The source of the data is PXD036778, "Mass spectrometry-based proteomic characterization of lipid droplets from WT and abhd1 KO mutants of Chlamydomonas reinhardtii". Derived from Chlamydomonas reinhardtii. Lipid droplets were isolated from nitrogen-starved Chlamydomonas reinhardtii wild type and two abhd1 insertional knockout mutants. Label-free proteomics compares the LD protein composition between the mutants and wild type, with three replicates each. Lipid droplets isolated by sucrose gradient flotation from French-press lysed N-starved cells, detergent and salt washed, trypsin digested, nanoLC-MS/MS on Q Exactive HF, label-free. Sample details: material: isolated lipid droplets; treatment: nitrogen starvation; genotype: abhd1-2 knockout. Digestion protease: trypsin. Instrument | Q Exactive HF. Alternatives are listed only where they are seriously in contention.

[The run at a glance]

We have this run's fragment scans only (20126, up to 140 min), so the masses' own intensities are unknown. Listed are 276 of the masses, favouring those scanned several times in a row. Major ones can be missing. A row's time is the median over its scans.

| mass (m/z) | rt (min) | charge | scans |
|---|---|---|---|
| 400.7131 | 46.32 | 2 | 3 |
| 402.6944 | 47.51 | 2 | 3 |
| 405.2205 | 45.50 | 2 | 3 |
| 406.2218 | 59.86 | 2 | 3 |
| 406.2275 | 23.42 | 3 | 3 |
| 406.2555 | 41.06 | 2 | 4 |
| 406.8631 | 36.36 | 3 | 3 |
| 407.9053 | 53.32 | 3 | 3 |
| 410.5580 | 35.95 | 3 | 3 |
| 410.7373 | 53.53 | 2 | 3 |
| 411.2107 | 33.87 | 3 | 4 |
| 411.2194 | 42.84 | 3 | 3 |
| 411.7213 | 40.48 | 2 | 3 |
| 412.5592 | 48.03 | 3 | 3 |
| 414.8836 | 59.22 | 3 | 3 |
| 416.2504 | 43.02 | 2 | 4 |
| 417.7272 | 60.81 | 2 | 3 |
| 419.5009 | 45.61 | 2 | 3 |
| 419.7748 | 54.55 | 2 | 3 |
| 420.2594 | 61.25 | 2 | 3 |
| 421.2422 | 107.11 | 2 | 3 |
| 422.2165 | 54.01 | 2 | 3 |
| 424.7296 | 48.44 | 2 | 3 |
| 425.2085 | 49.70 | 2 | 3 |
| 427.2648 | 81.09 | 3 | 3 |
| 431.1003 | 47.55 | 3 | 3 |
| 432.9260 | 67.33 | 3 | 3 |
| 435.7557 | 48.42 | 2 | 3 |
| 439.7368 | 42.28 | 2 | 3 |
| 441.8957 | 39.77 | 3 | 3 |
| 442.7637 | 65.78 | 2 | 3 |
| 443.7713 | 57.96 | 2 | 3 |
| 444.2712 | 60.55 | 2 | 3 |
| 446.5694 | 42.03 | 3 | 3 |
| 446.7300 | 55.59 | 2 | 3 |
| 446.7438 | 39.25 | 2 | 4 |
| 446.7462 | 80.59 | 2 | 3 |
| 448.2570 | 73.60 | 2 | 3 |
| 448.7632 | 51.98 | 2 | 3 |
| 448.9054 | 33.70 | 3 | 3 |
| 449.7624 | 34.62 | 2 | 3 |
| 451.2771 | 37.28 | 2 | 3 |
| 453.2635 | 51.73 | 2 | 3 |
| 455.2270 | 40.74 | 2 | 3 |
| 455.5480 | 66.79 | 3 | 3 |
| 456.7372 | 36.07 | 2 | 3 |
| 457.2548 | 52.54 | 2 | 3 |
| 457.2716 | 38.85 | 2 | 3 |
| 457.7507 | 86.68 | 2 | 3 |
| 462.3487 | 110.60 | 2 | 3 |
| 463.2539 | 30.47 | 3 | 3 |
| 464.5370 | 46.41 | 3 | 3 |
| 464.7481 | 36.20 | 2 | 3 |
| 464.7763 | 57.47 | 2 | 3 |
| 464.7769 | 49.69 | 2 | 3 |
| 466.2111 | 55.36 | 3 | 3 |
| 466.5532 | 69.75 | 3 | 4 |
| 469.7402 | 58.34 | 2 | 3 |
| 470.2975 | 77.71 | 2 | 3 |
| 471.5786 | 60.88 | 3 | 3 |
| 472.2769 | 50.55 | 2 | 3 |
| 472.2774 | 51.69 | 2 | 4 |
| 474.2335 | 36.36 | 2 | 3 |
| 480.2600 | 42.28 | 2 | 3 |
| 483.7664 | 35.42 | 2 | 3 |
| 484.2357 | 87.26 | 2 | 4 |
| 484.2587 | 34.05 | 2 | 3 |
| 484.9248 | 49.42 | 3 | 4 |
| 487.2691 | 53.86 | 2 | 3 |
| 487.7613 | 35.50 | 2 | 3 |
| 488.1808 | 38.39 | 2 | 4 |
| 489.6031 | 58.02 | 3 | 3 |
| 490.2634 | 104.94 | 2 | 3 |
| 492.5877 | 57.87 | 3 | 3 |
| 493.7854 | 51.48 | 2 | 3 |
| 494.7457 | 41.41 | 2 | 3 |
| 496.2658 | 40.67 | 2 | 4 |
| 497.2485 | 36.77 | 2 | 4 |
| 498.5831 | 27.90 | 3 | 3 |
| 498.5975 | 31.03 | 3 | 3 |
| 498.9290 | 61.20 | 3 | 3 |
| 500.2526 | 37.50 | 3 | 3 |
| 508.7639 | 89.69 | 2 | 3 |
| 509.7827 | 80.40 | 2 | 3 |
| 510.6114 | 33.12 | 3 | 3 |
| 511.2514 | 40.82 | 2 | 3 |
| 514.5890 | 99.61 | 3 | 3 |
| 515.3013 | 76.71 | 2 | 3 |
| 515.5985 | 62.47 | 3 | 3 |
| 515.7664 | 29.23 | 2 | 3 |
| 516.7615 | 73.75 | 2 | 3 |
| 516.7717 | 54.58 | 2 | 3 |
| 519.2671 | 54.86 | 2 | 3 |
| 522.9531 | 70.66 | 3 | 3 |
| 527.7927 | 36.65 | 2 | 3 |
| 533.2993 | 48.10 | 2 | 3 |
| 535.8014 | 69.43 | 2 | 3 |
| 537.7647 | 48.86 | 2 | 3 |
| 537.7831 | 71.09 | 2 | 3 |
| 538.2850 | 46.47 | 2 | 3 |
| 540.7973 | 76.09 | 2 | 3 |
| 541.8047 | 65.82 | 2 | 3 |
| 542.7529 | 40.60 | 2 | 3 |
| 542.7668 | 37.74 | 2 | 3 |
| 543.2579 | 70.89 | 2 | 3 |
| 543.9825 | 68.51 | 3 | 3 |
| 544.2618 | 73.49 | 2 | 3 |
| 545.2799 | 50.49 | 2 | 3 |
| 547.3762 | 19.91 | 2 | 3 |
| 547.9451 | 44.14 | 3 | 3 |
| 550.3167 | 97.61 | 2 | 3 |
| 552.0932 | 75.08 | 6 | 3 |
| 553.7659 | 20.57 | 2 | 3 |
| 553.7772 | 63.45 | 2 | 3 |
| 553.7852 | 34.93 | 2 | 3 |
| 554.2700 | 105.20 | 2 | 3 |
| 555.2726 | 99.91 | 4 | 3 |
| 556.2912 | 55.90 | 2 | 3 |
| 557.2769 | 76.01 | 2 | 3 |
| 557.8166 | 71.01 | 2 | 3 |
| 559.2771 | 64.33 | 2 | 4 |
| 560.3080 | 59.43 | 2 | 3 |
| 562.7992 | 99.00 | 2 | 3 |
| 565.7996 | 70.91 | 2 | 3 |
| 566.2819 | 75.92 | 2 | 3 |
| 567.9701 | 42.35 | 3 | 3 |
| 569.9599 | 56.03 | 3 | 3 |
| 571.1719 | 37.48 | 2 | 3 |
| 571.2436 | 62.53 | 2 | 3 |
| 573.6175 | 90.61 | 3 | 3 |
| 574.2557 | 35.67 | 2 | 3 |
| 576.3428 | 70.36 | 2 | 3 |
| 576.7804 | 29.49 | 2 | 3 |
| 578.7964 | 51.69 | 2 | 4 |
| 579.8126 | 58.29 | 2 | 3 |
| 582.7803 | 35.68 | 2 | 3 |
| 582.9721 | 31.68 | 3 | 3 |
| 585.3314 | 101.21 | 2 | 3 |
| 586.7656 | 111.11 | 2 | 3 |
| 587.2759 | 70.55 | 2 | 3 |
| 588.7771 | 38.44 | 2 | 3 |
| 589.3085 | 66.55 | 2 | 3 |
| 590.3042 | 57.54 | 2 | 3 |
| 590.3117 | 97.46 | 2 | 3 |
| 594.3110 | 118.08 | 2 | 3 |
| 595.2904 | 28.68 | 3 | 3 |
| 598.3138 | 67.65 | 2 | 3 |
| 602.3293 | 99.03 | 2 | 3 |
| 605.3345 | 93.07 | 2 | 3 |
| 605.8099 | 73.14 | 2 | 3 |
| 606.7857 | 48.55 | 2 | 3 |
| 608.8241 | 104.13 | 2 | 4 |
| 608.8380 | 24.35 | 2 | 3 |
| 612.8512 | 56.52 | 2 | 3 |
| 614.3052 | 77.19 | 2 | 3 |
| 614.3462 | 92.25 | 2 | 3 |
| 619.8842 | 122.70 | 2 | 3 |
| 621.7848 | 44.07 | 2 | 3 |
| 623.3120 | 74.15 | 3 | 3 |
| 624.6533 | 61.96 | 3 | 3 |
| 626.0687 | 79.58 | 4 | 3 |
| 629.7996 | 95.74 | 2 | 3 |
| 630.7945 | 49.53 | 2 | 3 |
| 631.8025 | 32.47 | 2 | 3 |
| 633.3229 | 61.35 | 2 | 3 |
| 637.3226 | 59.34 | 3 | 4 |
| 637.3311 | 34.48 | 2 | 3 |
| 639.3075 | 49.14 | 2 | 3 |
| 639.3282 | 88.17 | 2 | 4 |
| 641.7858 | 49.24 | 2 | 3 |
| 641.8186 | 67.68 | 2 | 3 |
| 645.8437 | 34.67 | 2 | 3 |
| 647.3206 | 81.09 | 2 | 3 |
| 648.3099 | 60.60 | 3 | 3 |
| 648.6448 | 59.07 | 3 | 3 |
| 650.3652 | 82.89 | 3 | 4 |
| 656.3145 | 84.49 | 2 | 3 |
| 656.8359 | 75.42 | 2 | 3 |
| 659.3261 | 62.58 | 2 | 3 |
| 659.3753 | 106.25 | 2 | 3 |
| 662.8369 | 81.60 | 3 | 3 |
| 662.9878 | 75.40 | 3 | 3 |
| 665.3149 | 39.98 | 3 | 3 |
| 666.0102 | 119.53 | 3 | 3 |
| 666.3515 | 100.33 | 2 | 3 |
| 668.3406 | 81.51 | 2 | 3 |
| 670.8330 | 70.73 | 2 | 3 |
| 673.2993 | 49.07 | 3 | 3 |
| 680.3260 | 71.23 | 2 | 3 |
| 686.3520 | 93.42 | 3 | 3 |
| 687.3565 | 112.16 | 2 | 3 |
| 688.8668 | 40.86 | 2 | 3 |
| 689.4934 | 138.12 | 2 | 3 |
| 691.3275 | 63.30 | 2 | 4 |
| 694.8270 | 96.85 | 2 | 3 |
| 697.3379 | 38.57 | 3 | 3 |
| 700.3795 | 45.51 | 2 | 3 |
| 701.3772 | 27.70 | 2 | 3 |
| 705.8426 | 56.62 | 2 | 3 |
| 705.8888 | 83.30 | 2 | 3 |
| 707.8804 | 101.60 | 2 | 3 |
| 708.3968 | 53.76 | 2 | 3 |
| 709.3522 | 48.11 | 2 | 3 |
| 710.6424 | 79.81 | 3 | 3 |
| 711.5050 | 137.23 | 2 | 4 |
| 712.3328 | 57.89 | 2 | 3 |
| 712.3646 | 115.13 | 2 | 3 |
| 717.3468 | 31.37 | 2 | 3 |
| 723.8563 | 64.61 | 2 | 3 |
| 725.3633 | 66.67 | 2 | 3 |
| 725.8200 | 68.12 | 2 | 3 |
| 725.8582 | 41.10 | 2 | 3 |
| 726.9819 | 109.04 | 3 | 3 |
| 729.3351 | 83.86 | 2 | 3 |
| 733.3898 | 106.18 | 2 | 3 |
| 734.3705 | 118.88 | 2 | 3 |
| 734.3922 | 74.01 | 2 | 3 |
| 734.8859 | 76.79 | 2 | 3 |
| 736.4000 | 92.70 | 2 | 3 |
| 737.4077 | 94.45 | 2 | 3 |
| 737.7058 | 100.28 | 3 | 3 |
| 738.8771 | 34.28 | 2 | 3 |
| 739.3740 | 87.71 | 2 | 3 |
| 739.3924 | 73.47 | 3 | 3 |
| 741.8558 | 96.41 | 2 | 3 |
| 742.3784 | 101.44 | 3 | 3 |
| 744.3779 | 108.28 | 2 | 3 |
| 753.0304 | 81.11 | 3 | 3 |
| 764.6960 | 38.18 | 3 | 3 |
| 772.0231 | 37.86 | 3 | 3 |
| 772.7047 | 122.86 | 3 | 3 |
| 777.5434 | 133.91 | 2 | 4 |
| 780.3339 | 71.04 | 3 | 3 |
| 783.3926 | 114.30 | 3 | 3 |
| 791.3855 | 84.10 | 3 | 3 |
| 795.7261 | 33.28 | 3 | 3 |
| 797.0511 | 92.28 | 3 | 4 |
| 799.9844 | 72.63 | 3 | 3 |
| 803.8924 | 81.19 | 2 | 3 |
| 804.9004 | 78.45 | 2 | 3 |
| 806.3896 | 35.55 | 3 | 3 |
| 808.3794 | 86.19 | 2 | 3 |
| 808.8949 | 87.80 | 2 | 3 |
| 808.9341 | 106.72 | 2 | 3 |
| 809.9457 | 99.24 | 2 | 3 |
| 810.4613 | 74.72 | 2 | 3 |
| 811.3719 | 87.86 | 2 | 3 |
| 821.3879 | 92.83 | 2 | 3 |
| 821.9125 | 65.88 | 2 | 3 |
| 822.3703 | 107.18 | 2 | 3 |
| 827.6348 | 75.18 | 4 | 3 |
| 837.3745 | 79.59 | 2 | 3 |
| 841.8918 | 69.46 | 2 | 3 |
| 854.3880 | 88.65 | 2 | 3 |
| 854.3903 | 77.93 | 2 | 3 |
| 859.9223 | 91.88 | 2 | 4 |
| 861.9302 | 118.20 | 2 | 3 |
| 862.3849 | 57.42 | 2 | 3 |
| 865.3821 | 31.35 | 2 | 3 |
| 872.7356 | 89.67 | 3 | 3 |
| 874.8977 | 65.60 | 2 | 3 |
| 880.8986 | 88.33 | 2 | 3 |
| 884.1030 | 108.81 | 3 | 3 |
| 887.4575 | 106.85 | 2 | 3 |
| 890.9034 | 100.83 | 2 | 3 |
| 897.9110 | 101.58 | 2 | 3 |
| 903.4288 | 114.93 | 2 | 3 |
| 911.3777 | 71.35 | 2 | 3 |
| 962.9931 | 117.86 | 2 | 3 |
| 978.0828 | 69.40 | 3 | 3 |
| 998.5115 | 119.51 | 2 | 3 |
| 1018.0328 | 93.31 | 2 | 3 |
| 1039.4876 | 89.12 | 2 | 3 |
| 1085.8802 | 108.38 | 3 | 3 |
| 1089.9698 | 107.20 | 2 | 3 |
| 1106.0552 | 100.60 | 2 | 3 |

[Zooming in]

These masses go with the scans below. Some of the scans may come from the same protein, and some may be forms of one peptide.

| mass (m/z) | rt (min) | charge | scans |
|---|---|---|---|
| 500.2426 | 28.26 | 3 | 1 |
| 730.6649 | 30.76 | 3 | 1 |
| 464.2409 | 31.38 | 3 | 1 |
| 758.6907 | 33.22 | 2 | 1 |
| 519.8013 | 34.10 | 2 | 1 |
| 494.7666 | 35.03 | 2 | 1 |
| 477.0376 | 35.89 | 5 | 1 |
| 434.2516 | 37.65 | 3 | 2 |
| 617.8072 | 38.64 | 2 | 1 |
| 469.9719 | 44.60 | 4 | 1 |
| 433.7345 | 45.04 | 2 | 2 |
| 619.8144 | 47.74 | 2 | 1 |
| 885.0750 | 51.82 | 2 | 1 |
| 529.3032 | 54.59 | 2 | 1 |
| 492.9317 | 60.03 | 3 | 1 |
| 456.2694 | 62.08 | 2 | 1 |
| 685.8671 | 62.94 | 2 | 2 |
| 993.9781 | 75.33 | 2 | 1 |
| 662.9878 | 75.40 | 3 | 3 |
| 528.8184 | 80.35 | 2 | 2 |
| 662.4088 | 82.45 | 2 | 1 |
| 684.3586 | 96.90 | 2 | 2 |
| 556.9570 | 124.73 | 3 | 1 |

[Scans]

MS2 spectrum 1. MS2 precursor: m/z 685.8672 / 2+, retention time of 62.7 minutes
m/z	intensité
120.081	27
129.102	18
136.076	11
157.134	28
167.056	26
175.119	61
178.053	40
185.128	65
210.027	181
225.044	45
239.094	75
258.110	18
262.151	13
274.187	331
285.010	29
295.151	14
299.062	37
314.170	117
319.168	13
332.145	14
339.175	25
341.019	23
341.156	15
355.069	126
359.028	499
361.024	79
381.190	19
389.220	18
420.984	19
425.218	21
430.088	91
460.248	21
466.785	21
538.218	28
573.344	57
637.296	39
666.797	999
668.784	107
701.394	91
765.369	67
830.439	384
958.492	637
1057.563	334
Potential peptides:
1. IAEVQEQIADVR (confidence 99%)
Annotated peaks: 157.134 a2, 175.119 y1, 185.128 b2, 258.110 internal-QE, 274.187 y2, 314.170 b3, 389.220 y3, 460.248 y4, 573.344 y5, 701.394 y6, 830.439 y7, 958.492 y8, 1057.563 y9

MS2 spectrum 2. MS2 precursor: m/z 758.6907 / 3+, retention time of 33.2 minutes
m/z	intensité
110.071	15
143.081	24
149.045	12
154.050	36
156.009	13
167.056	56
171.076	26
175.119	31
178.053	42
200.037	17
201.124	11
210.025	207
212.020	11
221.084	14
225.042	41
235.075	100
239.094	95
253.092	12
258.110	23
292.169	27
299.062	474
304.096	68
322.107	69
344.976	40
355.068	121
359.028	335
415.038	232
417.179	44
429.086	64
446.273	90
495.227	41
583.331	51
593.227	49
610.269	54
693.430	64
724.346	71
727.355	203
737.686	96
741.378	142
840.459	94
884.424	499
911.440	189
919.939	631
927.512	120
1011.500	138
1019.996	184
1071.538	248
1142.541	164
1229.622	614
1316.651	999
Potential peptides:
1. SM(+15.99)SLAAQDHSSAGSSSGLHTGLR via the M+1 peak (confidence 99%)
Annotated peaks: 110.071 immonium H, 143.081 internal-AA, 171.076 b2-CH4SO, 175.119 y1, 201.124 internal-SL, 235.075 b2, 253.092 internal-DH, 258.110 b3-CH4SO, 292.169 y5++, 304.096 b3-H2O, 322.107 b3, 417.179 b4-H2O, 446.273 y4, 583.331 y5, 727.355 y15++, 840.459 y8, 884.424 y18++, 919.939 y19++, 1019.996 y21++, 1229.622 y13, 1316.651 y14

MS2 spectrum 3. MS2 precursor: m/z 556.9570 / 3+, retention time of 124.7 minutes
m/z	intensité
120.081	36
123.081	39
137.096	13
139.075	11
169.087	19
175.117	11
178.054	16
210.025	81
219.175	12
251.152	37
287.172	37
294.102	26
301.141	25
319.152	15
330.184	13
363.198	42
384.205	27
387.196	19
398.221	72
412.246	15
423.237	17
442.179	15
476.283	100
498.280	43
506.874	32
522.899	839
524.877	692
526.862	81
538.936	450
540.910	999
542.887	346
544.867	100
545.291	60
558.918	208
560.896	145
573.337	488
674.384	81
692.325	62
Potential peptides:
1. LHFFM(+15.99)VGFTPLTSR (confidence 99%)
Annotated peaks: 120.081 immonium F, 175.117 y1, 251.152 b2, 287.172 y5++, 363.198 y3, 387.196 b6-H2O++, 398.221 b3, 476.283 y4, 545.291 b4, 573.337 y5, 674.384 y6, 692.325 b5

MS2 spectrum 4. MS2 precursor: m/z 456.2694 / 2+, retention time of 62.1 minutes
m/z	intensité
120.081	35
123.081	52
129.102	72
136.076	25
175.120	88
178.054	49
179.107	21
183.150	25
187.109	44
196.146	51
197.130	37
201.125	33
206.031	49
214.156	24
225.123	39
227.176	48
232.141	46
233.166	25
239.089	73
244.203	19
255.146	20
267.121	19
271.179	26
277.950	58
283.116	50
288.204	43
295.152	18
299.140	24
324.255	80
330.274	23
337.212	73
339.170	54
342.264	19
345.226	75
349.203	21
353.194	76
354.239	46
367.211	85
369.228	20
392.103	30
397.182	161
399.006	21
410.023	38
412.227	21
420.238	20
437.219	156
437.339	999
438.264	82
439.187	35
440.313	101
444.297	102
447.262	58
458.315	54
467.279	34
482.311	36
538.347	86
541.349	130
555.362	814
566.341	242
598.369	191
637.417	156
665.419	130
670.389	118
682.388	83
Potential peptides:
1. QLDPLIGR (confidence 99%)
Annotated peaks: 175.120 y1, 214.156 a2, 225.123 b2-NH3, 232.141 y2, 339.170 b3-H2O, 345.226 y3, 447.262 p-H2O++, 458.315 y4, 555.362 y5, 670.389 y6

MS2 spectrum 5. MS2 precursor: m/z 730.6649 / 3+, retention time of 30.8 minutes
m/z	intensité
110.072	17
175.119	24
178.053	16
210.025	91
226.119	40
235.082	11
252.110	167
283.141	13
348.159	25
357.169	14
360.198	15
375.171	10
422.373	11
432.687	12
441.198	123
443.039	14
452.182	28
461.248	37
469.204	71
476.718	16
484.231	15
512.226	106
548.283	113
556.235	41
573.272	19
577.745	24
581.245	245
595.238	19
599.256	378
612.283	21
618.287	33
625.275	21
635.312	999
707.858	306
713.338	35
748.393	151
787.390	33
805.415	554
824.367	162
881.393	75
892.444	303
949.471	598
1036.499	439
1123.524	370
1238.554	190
Potential peptides:
1. HNPYSPQGADSSGSGISSTNAR (confidence 99%)
Annotated peaks: 110.072 immonium H, 175.119 y1, 226.119 internal-PQ, 235.082 b2-NH3, 252.110 b2, 283.141 internal-PQG, 360.198 y3, 432.687 b8-NH3++, 441.198 b8++, 461.248 y4, 469.204 internal-PQGAD, 476.718 b9++, 484.231 a4, 512.226 b4, 548.283 y5, 556.235 internal-PQGADS, 577.745 b11++, 581.245 b5-H2O, 599.256 b5, 618.287 y6-NH3, 635.312 y6, 748.393 y7, 805.415 y8, 824.367 b7, 881.393 b8, 892.444 y9, 949.471 y10, 1036.499 y11, 1123.524 y12, 1238.554 y13

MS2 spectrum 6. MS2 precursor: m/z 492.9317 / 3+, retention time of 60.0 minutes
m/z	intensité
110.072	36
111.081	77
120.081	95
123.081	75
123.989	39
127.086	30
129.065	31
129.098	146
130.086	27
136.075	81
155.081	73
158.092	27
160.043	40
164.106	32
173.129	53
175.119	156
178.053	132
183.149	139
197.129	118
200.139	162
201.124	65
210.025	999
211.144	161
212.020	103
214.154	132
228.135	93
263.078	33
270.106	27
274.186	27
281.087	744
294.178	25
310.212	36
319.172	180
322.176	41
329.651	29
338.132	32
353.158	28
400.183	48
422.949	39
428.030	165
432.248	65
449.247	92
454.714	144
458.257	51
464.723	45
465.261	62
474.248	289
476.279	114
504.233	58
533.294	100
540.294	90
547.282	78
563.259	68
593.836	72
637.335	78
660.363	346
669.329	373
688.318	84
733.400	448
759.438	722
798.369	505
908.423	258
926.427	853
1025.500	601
Potential peptides:
1. QLPLVQEEEHVR (confidence 99%)
Annotated peaks: 110.072 immonium H, 158.092 y1-NH3, 175.119 y1, 214.154 a2, 274.186 y2, 310.212 internal-PLV, 322.176 b3-NH3, 454.714 y7-H2O++, 540.294 y4, 669.329 y5, 798.369 y6, 908.423 y7-H2O, 926.427 y7, 1025.500 y8

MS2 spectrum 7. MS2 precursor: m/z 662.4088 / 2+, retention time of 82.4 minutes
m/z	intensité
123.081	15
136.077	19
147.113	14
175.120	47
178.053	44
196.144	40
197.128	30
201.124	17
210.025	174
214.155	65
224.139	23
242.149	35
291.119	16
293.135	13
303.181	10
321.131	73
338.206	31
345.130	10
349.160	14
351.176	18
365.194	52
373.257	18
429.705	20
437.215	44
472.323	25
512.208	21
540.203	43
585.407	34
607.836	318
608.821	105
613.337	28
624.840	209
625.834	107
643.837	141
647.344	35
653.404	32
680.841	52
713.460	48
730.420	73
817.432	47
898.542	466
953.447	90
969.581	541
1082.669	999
Potential peptides:
1. QILAGQQIVVVR (confidence 99%)
Annotated peaks: 175.120 y1, 214.155 a2, 224.139 b2-H2O, 242.149 b2, 338.206 b3-NH3, 373.257 y3, 472.323 y4, 585.407 y5, 653.404 p-H2O++, 713.460 y6, 898.542 y8, 969.581 y9, 1082.669 y10

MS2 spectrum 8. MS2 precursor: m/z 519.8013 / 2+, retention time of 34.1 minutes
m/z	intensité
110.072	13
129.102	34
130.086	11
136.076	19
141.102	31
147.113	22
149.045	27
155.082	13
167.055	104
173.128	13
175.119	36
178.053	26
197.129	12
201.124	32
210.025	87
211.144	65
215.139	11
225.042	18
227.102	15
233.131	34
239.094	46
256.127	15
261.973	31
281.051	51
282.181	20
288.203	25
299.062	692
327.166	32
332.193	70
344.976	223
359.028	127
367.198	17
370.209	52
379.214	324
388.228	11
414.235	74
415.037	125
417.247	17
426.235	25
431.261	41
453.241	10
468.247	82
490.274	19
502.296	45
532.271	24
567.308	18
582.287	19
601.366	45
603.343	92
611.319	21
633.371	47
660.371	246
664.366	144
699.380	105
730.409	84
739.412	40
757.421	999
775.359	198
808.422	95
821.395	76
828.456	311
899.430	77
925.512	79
Potential peptides:
1. LPAPGTAVGGAK (confidence 99%)
Annotated peaks: 129.102 y1-H2O, 130.086 y1-NH3, 147.113 y1, 155.082 internal-PG, 201.124 y2-NH3, 211.144 b2, 256.127 internal-PGT, 282.181 b3, 327.166 internal-APGT, 332.193 y4, 370.209 y9-H2O++, 379.214 y9++, 414.235 y5-NH3, 426.235 internal-PGTAV, 431.261 y5, 502.296 y6, 603.343 y7, 660.371 y8, 739.412 y9-H2O, 757.421 y9, 828.456 y10, 925.512 y11

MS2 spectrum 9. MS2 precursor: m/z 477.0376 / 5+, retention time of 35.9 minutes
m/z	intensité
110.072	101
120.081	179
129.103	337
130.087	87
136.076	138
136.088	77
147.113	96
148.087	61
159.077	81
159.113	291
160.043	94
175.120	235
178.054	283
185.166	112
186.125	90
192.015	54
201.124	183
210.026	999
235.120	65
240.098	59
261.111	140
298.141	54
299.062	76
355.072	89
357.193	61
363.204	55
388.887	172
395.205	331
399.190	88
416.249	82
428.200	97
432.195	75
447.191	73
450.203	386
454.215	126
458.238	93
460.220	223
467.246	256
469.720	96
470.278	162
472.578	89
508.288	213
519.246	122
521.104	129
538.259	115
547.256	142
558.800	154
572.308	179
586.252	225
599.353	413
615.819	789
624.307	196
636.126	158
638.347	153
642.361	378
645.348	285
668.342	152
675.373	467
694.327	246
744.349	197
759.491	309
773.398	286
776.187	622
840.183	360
Potential peptides:
1. SVDLPHEASSQSGGKQQHLYGR (confidence 90%)
Annotated peaks: 110.072 immonium H, 136.076 immonium Y, 159.113 a2, 175.120 y1, 395.205 y3, 508.288 y4, 572.308 y10++, 615.819 y11++, 645.348 y5, 773.398 y6

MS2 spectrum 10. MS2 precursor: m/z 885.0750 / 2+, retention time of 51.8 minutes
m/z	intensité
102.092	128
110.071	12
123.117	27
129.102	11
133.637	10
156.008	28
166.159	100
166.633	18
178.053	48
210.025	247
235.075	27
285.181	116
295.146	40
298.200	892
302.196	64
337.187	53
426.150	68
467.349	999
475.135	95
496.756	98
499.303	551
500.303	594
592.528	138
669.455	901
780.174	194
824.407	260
Potential peptides: unknown

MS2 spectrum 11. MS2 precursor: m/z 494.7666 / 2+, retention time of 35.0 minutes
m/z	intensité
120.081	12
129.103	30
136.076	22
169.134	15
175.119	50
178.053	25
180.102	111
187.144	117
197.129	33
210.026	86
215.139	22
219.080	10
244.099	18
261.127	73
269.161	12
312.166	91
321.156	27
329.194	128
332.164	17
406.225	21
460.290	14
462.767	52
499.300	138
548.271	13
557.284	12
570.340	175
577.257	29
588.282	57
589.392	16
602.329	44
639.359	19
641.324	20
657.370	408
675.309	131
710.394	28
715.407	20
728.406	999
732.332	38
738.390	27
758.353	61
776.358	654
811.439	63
Potential peptides:
1. LM(+15.99)ASAGIPGR (confidence 99%)
Annotated peaks: 175.119 y1, 197.129 b2-CH4SO, 219.080 internal-M(+15.99)A, 261.127 b2, 312.166 y3-NH3, 329.194 y3, 332.164 b3, 462.767 p-CH4SO++, 499.300 y5, 570.340 y6, 639.359 y7-H2O, 657.370 y7, 710.394 y8-H2O, 728.406 y8, 811.439 y9-CH4SO

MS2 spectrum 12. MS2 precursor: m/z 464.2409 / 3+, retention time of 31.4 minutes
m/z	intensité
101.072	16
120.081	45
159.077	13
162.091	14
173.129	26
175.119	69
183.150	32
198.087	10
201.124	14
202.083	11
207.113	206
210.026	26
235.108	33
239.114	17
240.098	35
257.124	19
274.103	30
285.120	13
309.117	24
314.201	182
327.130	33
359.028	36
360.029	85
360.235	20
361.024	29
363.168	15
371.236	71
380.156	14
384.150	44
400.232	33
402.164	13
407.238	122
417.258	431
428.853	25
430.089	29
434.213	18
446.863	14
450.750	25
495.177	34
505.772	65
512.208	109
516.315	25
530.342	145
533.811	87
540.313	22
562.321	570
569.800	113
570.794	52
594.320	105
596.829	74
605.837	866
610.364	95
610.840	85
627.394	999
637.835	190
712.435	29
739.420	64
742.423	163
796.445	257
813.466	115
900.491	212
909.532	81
Potential peptides:
1. SFQQSADPIGGKR (confidence 99%)
Annotated peaks: 101.072 immonium Q, 120.081 immonium F, 159.077 internal-SA, 175.119 y1, 207.113 a2, 235.108 b2, 257.124 internal-QQ, 274.103 internal-SAD, 314.201 y6++, 360.235 y3, 363.168 b3, 400.232 y4-NH3, 402.164 internal-QSAD, 417.258 y4, 450.750 y9++, 505.772 y10-H2O++, 530.342 y5, 569.800 y11-H2O++, 610.364 y6-NH3, 627.394 y6, 742.423 y7, 813.466 y8, 900.491 y9

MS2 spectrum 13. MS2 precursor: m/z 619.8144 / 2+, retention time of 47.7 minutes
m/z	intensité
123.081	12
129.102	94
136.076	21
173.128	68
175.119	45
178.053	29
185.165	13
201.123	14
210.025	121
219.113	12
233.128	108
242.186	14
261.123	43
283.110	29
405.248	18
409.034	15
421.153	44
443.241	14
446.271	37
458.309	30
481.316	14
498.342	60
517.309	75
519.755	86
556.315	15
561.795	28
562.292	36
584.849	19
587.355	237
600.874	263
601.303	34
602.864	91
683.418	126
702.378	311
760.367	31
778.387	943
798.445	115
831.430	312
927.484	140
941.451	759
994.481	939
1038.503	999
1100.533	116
Potential peptides:
1. TVPYC(+57.02)TAAISR (confidence 99%)
Annotated peaks: 136.076 immonium Y, 173.128 a2, 175.119 y1, 201.123 b2, 233.128 internal-PY-CO, 261.123 internal-PY, 421.153 internal-PYC(+57.02), 446.271 y4, 517.309 y5, 519.755 y9++, 778.387 y7, 941.451 y8, 1038.503 y9

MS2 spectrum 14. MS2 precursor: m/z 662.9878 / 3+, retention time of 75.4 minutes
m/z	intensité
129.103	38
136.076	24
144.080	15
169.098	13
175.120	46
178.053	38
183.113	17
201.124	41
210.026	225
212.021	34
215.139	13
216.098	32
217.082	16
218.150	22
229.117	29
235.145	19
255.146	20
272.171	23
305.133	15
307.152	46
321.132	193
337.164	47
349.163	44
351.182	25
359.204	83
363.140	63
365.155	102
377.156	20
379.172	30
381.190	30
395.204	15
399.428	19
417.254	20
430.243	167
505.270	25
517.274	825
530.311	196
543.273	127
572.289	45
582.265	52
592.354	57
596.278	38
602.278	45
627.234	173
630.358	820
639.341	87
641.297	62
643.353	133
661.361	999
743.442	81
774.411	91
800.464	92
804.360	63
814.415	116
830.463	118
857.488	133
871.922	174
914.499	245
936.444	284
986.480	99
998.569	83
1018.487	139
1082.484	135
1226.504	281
Potential peptides:
1. GGTGADDALGGGGSGGGLLSASPR (confidence 90%)
Annotated peaks: 175.120 y1, 183.113 internal-LS-H2O, 201.124 internal-LS, 216.098 b3, 255.146 y2-NH3, 272.171 y2, 359.204 y3, 430.243 y4, 517.274 y5, 627.234 b8-H2O, 630.358 y6, 743.442 y7, 800.464 y8, 857.488 y9, 914.499 y10, 1226.504 b17-H2O

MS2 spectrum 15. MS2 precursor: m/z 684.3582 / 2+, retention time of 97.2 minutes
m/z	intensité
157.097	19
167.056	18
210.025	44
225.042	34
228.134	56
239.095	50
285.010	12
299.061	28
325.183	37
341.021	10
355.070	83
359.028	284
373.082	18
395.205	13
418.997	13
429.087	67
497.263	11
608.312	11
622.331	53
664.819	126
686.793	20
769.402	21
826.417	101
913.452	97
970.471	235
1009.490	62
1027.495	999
Potential peptides:
1. VGALGGSGFGSGVFR (confidence 99%)
Annotated peaks: 157.097 b2, 228.134 b3, 622.331 y6, 769.402 y7, 826.417 y8, 913.452 y9, 970.471 y10, 1009.490 y11-H2O, 1027.495 y11

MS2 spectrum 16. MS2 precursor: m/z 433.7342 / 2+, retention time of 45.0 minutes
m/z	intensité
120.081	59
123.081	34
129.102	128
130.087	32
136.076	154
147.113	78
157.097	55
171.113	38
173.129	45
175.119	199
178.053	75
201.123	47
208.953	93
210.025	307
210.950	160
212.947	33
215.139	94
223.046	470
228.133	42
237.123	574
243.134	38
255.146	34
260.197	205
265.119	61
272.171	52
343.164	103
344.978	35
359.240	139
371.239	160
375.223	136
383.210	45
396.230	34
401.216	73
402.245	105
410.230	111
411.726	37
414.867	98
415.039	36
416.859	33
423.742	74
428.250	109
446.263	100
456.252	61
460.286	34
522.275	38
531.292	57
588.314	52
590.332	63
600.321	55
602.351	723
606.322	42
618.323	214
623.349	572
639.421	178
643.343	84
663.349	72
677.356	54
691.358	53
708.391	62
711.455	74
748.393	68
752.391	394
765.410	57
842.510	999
Potential peptides:
1. TYGVADLK (confidence 99%)
Annotated peaks: 129.102 y1-H2O, 130.087 y1-NH3, 136.076 immonium Y, 147.113 y1, 228.133 internal-GVA, 237.123 a2, 260.197 y2, 265.119 b2, 343.164 internal-GVAD, 375.223 y3, 383.210 y7++, 428.250 y4-H2O, 446.263 y4, 602.351 y6, 748.393 y7-NH3, 765.410 y7

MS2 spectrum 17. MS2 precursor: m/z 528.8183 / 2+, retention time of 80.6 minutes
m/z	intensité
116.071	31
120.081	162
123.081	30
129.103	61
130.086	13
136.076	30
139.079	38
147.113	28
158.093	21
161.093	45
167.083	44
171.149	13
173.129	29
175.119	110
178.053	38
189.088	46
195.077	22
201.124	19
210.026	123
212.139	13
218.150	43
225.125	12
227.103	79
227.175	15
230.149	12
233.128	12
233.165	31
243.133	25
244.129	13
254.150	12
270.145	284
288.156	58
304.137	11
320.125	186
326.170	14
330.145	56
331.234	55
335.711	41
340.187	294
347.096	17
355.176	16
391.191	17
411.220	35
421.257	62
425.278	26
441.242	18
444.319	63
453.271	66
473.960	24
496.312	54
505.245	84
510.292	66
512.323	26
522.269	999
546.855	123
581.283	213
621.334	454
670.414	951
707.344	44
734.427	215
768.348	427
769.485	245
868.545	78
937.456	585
Potential peptides:
1. STVVPELLAK (confidence 99%)
Annotated peaks: 129.103 y1-H2O, 130.086 y1-NH3, 147.113 y1, 161.093 a2, 189.088 b2, 201.124 y2-NH3, 218.150 y2, 270.145 b3-H2O, 288.156 b3, 326.170 internal-VPE, 331.234 y3, 335.711 y6++, 340.187 internal-PEL, 444.319 y4, 453.271 internal-PELL, 670.414 y6, 769.485 y7, 868.545 y8

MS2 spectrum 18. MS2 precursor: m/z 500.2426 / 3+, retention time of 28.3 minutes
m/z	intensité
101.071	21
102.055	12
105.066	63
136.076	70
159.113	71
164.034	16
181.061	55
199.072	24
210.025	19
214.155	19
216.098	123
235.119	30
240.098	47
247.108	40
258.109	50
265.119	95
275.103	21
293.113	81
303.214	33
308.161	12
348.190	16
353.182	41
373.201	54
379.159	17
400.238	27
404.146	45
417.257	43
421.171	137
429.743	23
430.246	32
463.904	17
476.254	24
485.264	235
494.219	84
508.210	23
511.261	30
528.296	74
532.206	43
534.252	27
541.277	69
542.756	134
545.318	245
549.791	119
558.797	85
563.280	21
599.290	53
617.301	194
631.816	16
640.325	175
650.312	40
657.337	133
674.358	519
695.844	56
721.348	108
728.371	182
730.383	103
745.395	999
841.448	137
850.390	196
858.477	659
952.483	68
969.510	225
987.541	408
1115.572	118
Potential peptides:
1. SVDLPHEASSQSGGK (confidence 90%)
Annotated peaks: 101.071 immonium Q, 102.055 immonium E, 159.113 a2, 348.190 y4, 476.254 y5, 542.756 y11++, 563.280 y6, 599.290 y12++, 650.312 y7, 721.348 y8, 850.390 y9

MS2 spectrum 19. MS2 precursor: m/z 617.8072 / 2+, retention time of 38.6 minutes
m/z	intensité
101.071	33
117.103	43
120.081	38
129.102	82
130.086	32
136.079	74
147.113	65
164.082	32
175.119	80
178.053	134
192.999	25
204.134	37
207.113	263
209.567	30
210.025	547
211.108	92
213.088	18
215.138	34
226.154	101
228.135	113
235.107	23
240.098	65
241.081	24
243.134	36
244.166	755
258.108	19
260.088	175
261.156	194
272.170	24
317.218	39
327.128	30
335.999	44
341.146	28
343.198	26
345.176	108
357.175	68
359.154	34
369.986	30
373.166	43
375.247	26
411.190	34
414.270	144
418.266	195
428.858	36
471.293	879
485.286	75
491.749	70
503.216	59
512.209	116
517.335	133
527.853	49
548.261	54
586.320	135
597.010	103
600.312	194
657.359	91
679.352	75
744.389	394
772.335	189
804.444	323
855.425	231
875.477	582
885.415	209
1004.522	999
Against scan 12, the neutral mass is about 156.10 Da lighter. Shared peaks include that scan's b2. Moved by the same mass: scan 12's y3 to 204.134 (y2 here), y4 to 261.156 (y3 here), y6 to 471.293 (y5 here), y7 to 586.320 (y6 here), y8 to 657.359 (y7 here).
Potential peptides:
1. SFQQSADPIGGK (confidence 99%)
Annotated peaks: 101.071 immonium Q, 120.081 immonium F, 129.102 y1-H2O, 130.086 y1-NH3, 147.113 y1, 204.134 y2, 207.113 a2, 228.135 internal-IGG, 235.107 b2, 261.156 y3, 471.293 y5, 491.749 y10-H2O++, 586.320 y6, 657.359 y7, 744.389 y8, 855.425 y9-NH3

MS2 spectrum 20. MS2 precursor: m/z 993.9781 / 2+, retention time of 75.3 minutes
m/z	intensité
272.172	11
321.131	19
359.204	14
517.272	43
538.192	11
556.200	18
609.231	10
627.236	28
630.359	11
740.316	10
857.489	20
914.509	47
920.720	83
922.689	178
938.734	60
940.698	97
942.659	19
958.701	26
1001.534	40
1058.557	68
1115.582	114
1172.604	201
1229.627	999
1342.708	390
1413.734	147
The same neutral mass as scan 14, in a different charge state and at about the same time. The peaks in common include scan 14's y2, y3, y5, y6, y9 and y10.
Potential peptides:
1. GGTGADDALGGGGSGGGLLSASPR (confidence 99%)
Annotated peaks: 272.172 y2, 359.204 y3, 517.272 y5, 556.200 b7-H2O, 627.236 b8-H2O, 630.359 y6, 740.316 b9-H2O, 857.489 y9, 914.509 y10, 1001.534 y11, 1058.557 y12, 1115.582 y13, 1172.604 y14, 1229.627 y15, 1342.708 y16, 1413.734 y17

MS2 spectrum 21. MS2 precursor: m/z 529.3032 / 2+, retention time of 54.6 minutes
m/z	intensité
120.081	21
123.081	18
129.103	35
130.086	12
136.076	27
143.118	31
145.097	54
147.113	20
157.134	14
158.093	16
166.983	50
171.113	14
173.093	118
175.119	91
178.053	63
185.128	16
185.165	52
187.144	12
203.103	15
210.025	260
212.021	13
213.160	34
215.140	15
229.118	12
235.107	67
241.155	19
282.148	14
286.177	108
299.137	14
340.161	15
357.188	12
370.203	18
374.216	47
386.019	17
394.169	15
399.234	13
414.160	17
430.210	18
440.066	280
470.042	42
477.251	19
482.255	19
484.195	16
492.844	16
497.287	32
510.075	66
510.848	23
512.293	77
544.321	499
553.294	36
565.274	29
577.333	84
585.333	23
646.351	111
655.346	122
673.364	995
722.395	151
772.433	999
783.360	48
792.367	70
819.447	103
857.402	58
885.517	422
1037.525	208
Potential peptides:
1. TALVEGLAQR (confidence 98%)
Annotated peaks: 143.118 internal-GL-CO, 145.097 a2, 157.134 internal-AL-CO, 158.093 y1-NH3, 171.113 internal-GL, 173.093 b2, 175.119 y1, 185.128 internal-AL, 185.165 internal-LV-CO, 213.160 internal-LV, 229.118 internal-VE, 286.177 b3, 357.188 y3-NH3, 374.216 y3, 544.321 y5, 553.294 b6-H2O, 673.364 y6, 772.433 y7, 885.517 y8

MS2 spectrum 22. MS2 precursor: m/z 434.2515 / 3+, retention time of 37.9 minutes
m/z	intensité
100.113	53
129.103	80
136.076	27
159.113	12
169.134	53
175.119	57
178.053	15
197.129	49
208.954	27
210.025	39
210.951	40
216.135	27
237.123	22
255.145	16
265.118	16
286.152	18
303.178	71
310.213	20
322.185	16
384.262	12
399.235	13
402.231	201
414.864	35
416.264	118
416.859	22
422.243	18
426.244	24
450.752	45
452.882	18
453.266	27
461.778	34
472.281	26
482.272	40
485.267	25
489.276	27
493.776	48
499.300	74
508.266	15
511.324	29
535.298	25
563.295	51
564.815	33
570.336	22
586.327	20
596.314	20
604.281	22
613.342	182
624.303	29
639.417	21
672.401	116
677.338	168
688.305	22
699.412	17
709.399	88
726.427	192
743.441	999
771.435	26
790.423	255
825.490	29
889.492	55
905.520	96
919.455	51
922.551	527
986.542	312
Potential peptides:
1. VSKPVLNM(+15.99)LQR (confidence 99%)
Annotated peaks: 159.113 a2, 175.119 y1, 286.152 y2-NH3, 303.178 y2, 310.213 internal-PVL, 399.235 y3-NH3, 416.264 y3, 461.778 y8-CH4SO++, 485.267 y8-NH3++, 493.776 y8++, 499.300 y4-CH4SO, 511.324 b5, 563.295 y4, 613.342 y5-CH4SO, 677.338 y5, 726.427 y6-CH4SO, 790.423 y6, 825.490 y7-CH4SO, 889.492 y7, 922.551 y8-CH4SO, 986.542 y8

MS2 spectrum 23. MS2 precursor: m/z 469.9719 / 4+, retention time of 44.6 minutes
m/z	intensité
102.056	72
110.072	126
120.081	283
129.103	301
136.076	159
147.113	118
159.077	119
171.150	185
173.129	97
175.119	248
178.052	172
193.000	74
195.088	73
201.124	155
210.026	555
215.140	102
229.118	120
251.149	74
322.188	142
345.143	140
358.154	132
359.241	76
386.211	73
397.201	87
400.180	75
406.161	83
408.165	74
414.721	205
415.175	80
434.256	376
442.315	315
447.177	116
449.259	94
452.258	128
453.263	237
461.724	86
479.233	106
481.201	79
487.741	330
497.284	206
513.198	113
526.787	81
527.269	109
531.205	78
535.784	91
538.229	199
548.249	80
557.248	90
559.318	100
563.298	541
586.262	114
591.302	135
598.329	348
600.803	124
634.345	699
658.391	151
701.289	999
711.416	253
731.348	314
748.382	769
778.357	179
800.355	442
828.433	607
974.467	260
Potential peptides:
1. DATQDFEEIGHSNSAKK (confidence 90%)
Annotated peaks: 102.056 immonium E, 110.072 immonium H, 120.081 immonium F, 129.103 y1-H2O, 147.113 y1, 159.077 a2, 345.143 internal-TQD, 386.211 y7++, 406.161 internal-FEE, 414.721 y8++, 513.198 b5-H2O, 527.269 y10-NH3++, 531.205 b5, 535.784 y10++, 591.302 y11-H2O++, 731.348 y13++, 828.433 y8

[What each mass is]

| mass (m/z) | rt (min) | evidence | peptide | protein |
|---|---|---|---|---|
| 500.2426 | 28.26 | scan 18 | SVDLPHEASSQSGGK | Protein ENHANCED DISEASE RESISTANCE 2 C-terminal domain-containing protein (A0A2K3CS36) |
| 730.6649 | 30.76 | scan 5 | HNPYSPQGADSSGSGISSTNAR | DUF676 domain-containing protein (A0A2K3DRS6) |
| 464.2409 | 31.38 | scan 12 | SFQQSADPIGGKR | DUF676 domain-containing protein (A0A2K3DRS6) |
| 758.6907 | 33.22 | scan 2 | SM(+15.99)SLAAQDHSSAGSSSGLHTGLR via the M+1 peak | DUF676 domain-containing protein (A0A2K3DRS6) |
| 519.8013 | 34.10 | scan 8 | LPAPGTAVGGAK | Protein ENHANCED DISEASE RESISTANCE 2 C-terminal domain-containing protein (A0A2K3CS36) |
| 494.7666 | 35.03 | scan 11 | LM(+15.99)ASAGIPGR | DUF676 domain-containing protein (A0A2K3DRS6) |
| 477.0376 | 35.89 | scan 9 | SVDLPHEASSQSGGKQQHLYGR | Protein ENHANCED DISEASE RESISTANCE 2 C-terminal domain-containing protein (A0A2K3CS36) |
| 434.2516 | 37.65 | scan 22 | VSKPVLNM(+15.99)LQR | 60S ribosomal protein L7 (A0A2K3D598) |
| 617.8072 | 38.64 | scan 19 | SFQQSADPIGGK | DUF676 domain-containing protein (A0A2K3DRS6) |
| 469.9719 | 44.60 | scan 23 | DATQDFEEIGHSNSAKK | Uncharacterized protein (A8J8L3) |
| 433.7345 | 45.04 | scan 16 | TYGVADLK | Uncharacterized protein (A8J8L3) |
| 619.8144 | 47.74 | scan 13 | TVPYC(+57.02)TAAISR | DUF676 domain-containing protein (A0A2K3DRS6) |
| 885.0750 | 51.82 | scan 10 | no label | - |
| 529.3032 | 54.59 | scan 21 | TALVEGLAQR | Clp R domain-containing protein (A0A2K3D7B7) |
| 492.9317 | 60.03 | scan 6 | QLPLVQEEEHVR | DUF676 domain-containing protein (A0A2K3DRS6) |
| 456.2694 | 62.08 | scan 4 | QLDPLIGR | Clp R domain-containing protein (A0A2K3D7B7) |
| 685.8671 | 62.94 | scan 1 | IAEVQEQIADVR | Polycystin cation channel PKD1/PKD2 domain-containing protein (A0A2K3CPX6) |
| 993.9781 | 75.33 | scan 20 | GGTGADDALGGGGSGGGLLSASPR | DUF676 domain-containing protein (A0A2K3DRS6) |
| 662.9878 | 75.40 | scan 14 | GGTGADDALGGGGSGGGLLSASPR | DUF676 domain-containing protein (A0A2K3DRS6) |
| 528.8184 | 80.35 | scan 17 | STVVPELLAK | 60S ribosomal protein L7 (A0A2K3D598) |
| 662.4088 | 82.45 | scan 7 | QILAGQQIVVVR | 60S ribosomal protein L13a (A0A2K3D4X3) |
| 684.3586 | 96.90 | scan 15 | VGALGGSGFGSGVFR | DUF676 domain-containing protein (A0A2K3DRS6) |
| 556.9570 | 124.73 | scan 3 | LHFFM(+15.99)VGFTPLTSR | TUBB1 |

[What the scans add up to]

- Scans 2, 5, 6, 11, 12, 13, 14, 15, 19 and 20: 9 peptides of DUF676 domain-containing protein (CHLRE_05g233850v5, A0A2K3DRS6). These scans cover residues 280-312, 316-328, 348-359, 377-386, 548-570 and 757-795 of its 1035 residues.
- Scans 4 and 21: 2 peptides of Clp R domain-containing protein (CHLRE_11g467575v5, A0A2K3D7B7). These scans cover residues 190-197 and 227-236 of its 1085 residues.
- Scans 8, 9 and 18: 3 peptides of Protein ENHANCED DISEASE RESISTANCE 2 C-terminal domain-containing protein (CHLRE_17g745697v5, A0A2K3CS36). These scans cover residues 411-432 and 705-716 of its 925 residues.
- Scans 16 and 23: 2 peptides of Uncharacterized protein (CHLRE_16g659350v5, A8J8L3). These scans cover residues 7-14 and 54-70 of its 139 residues.
- Scans 17 and 22: 2 peptides of 60S ribosomal protein L7 (CHLRE_12g537800v5, A0A2K3D598). These scans cover residues 2-11 and 116-126 of its 239 residues.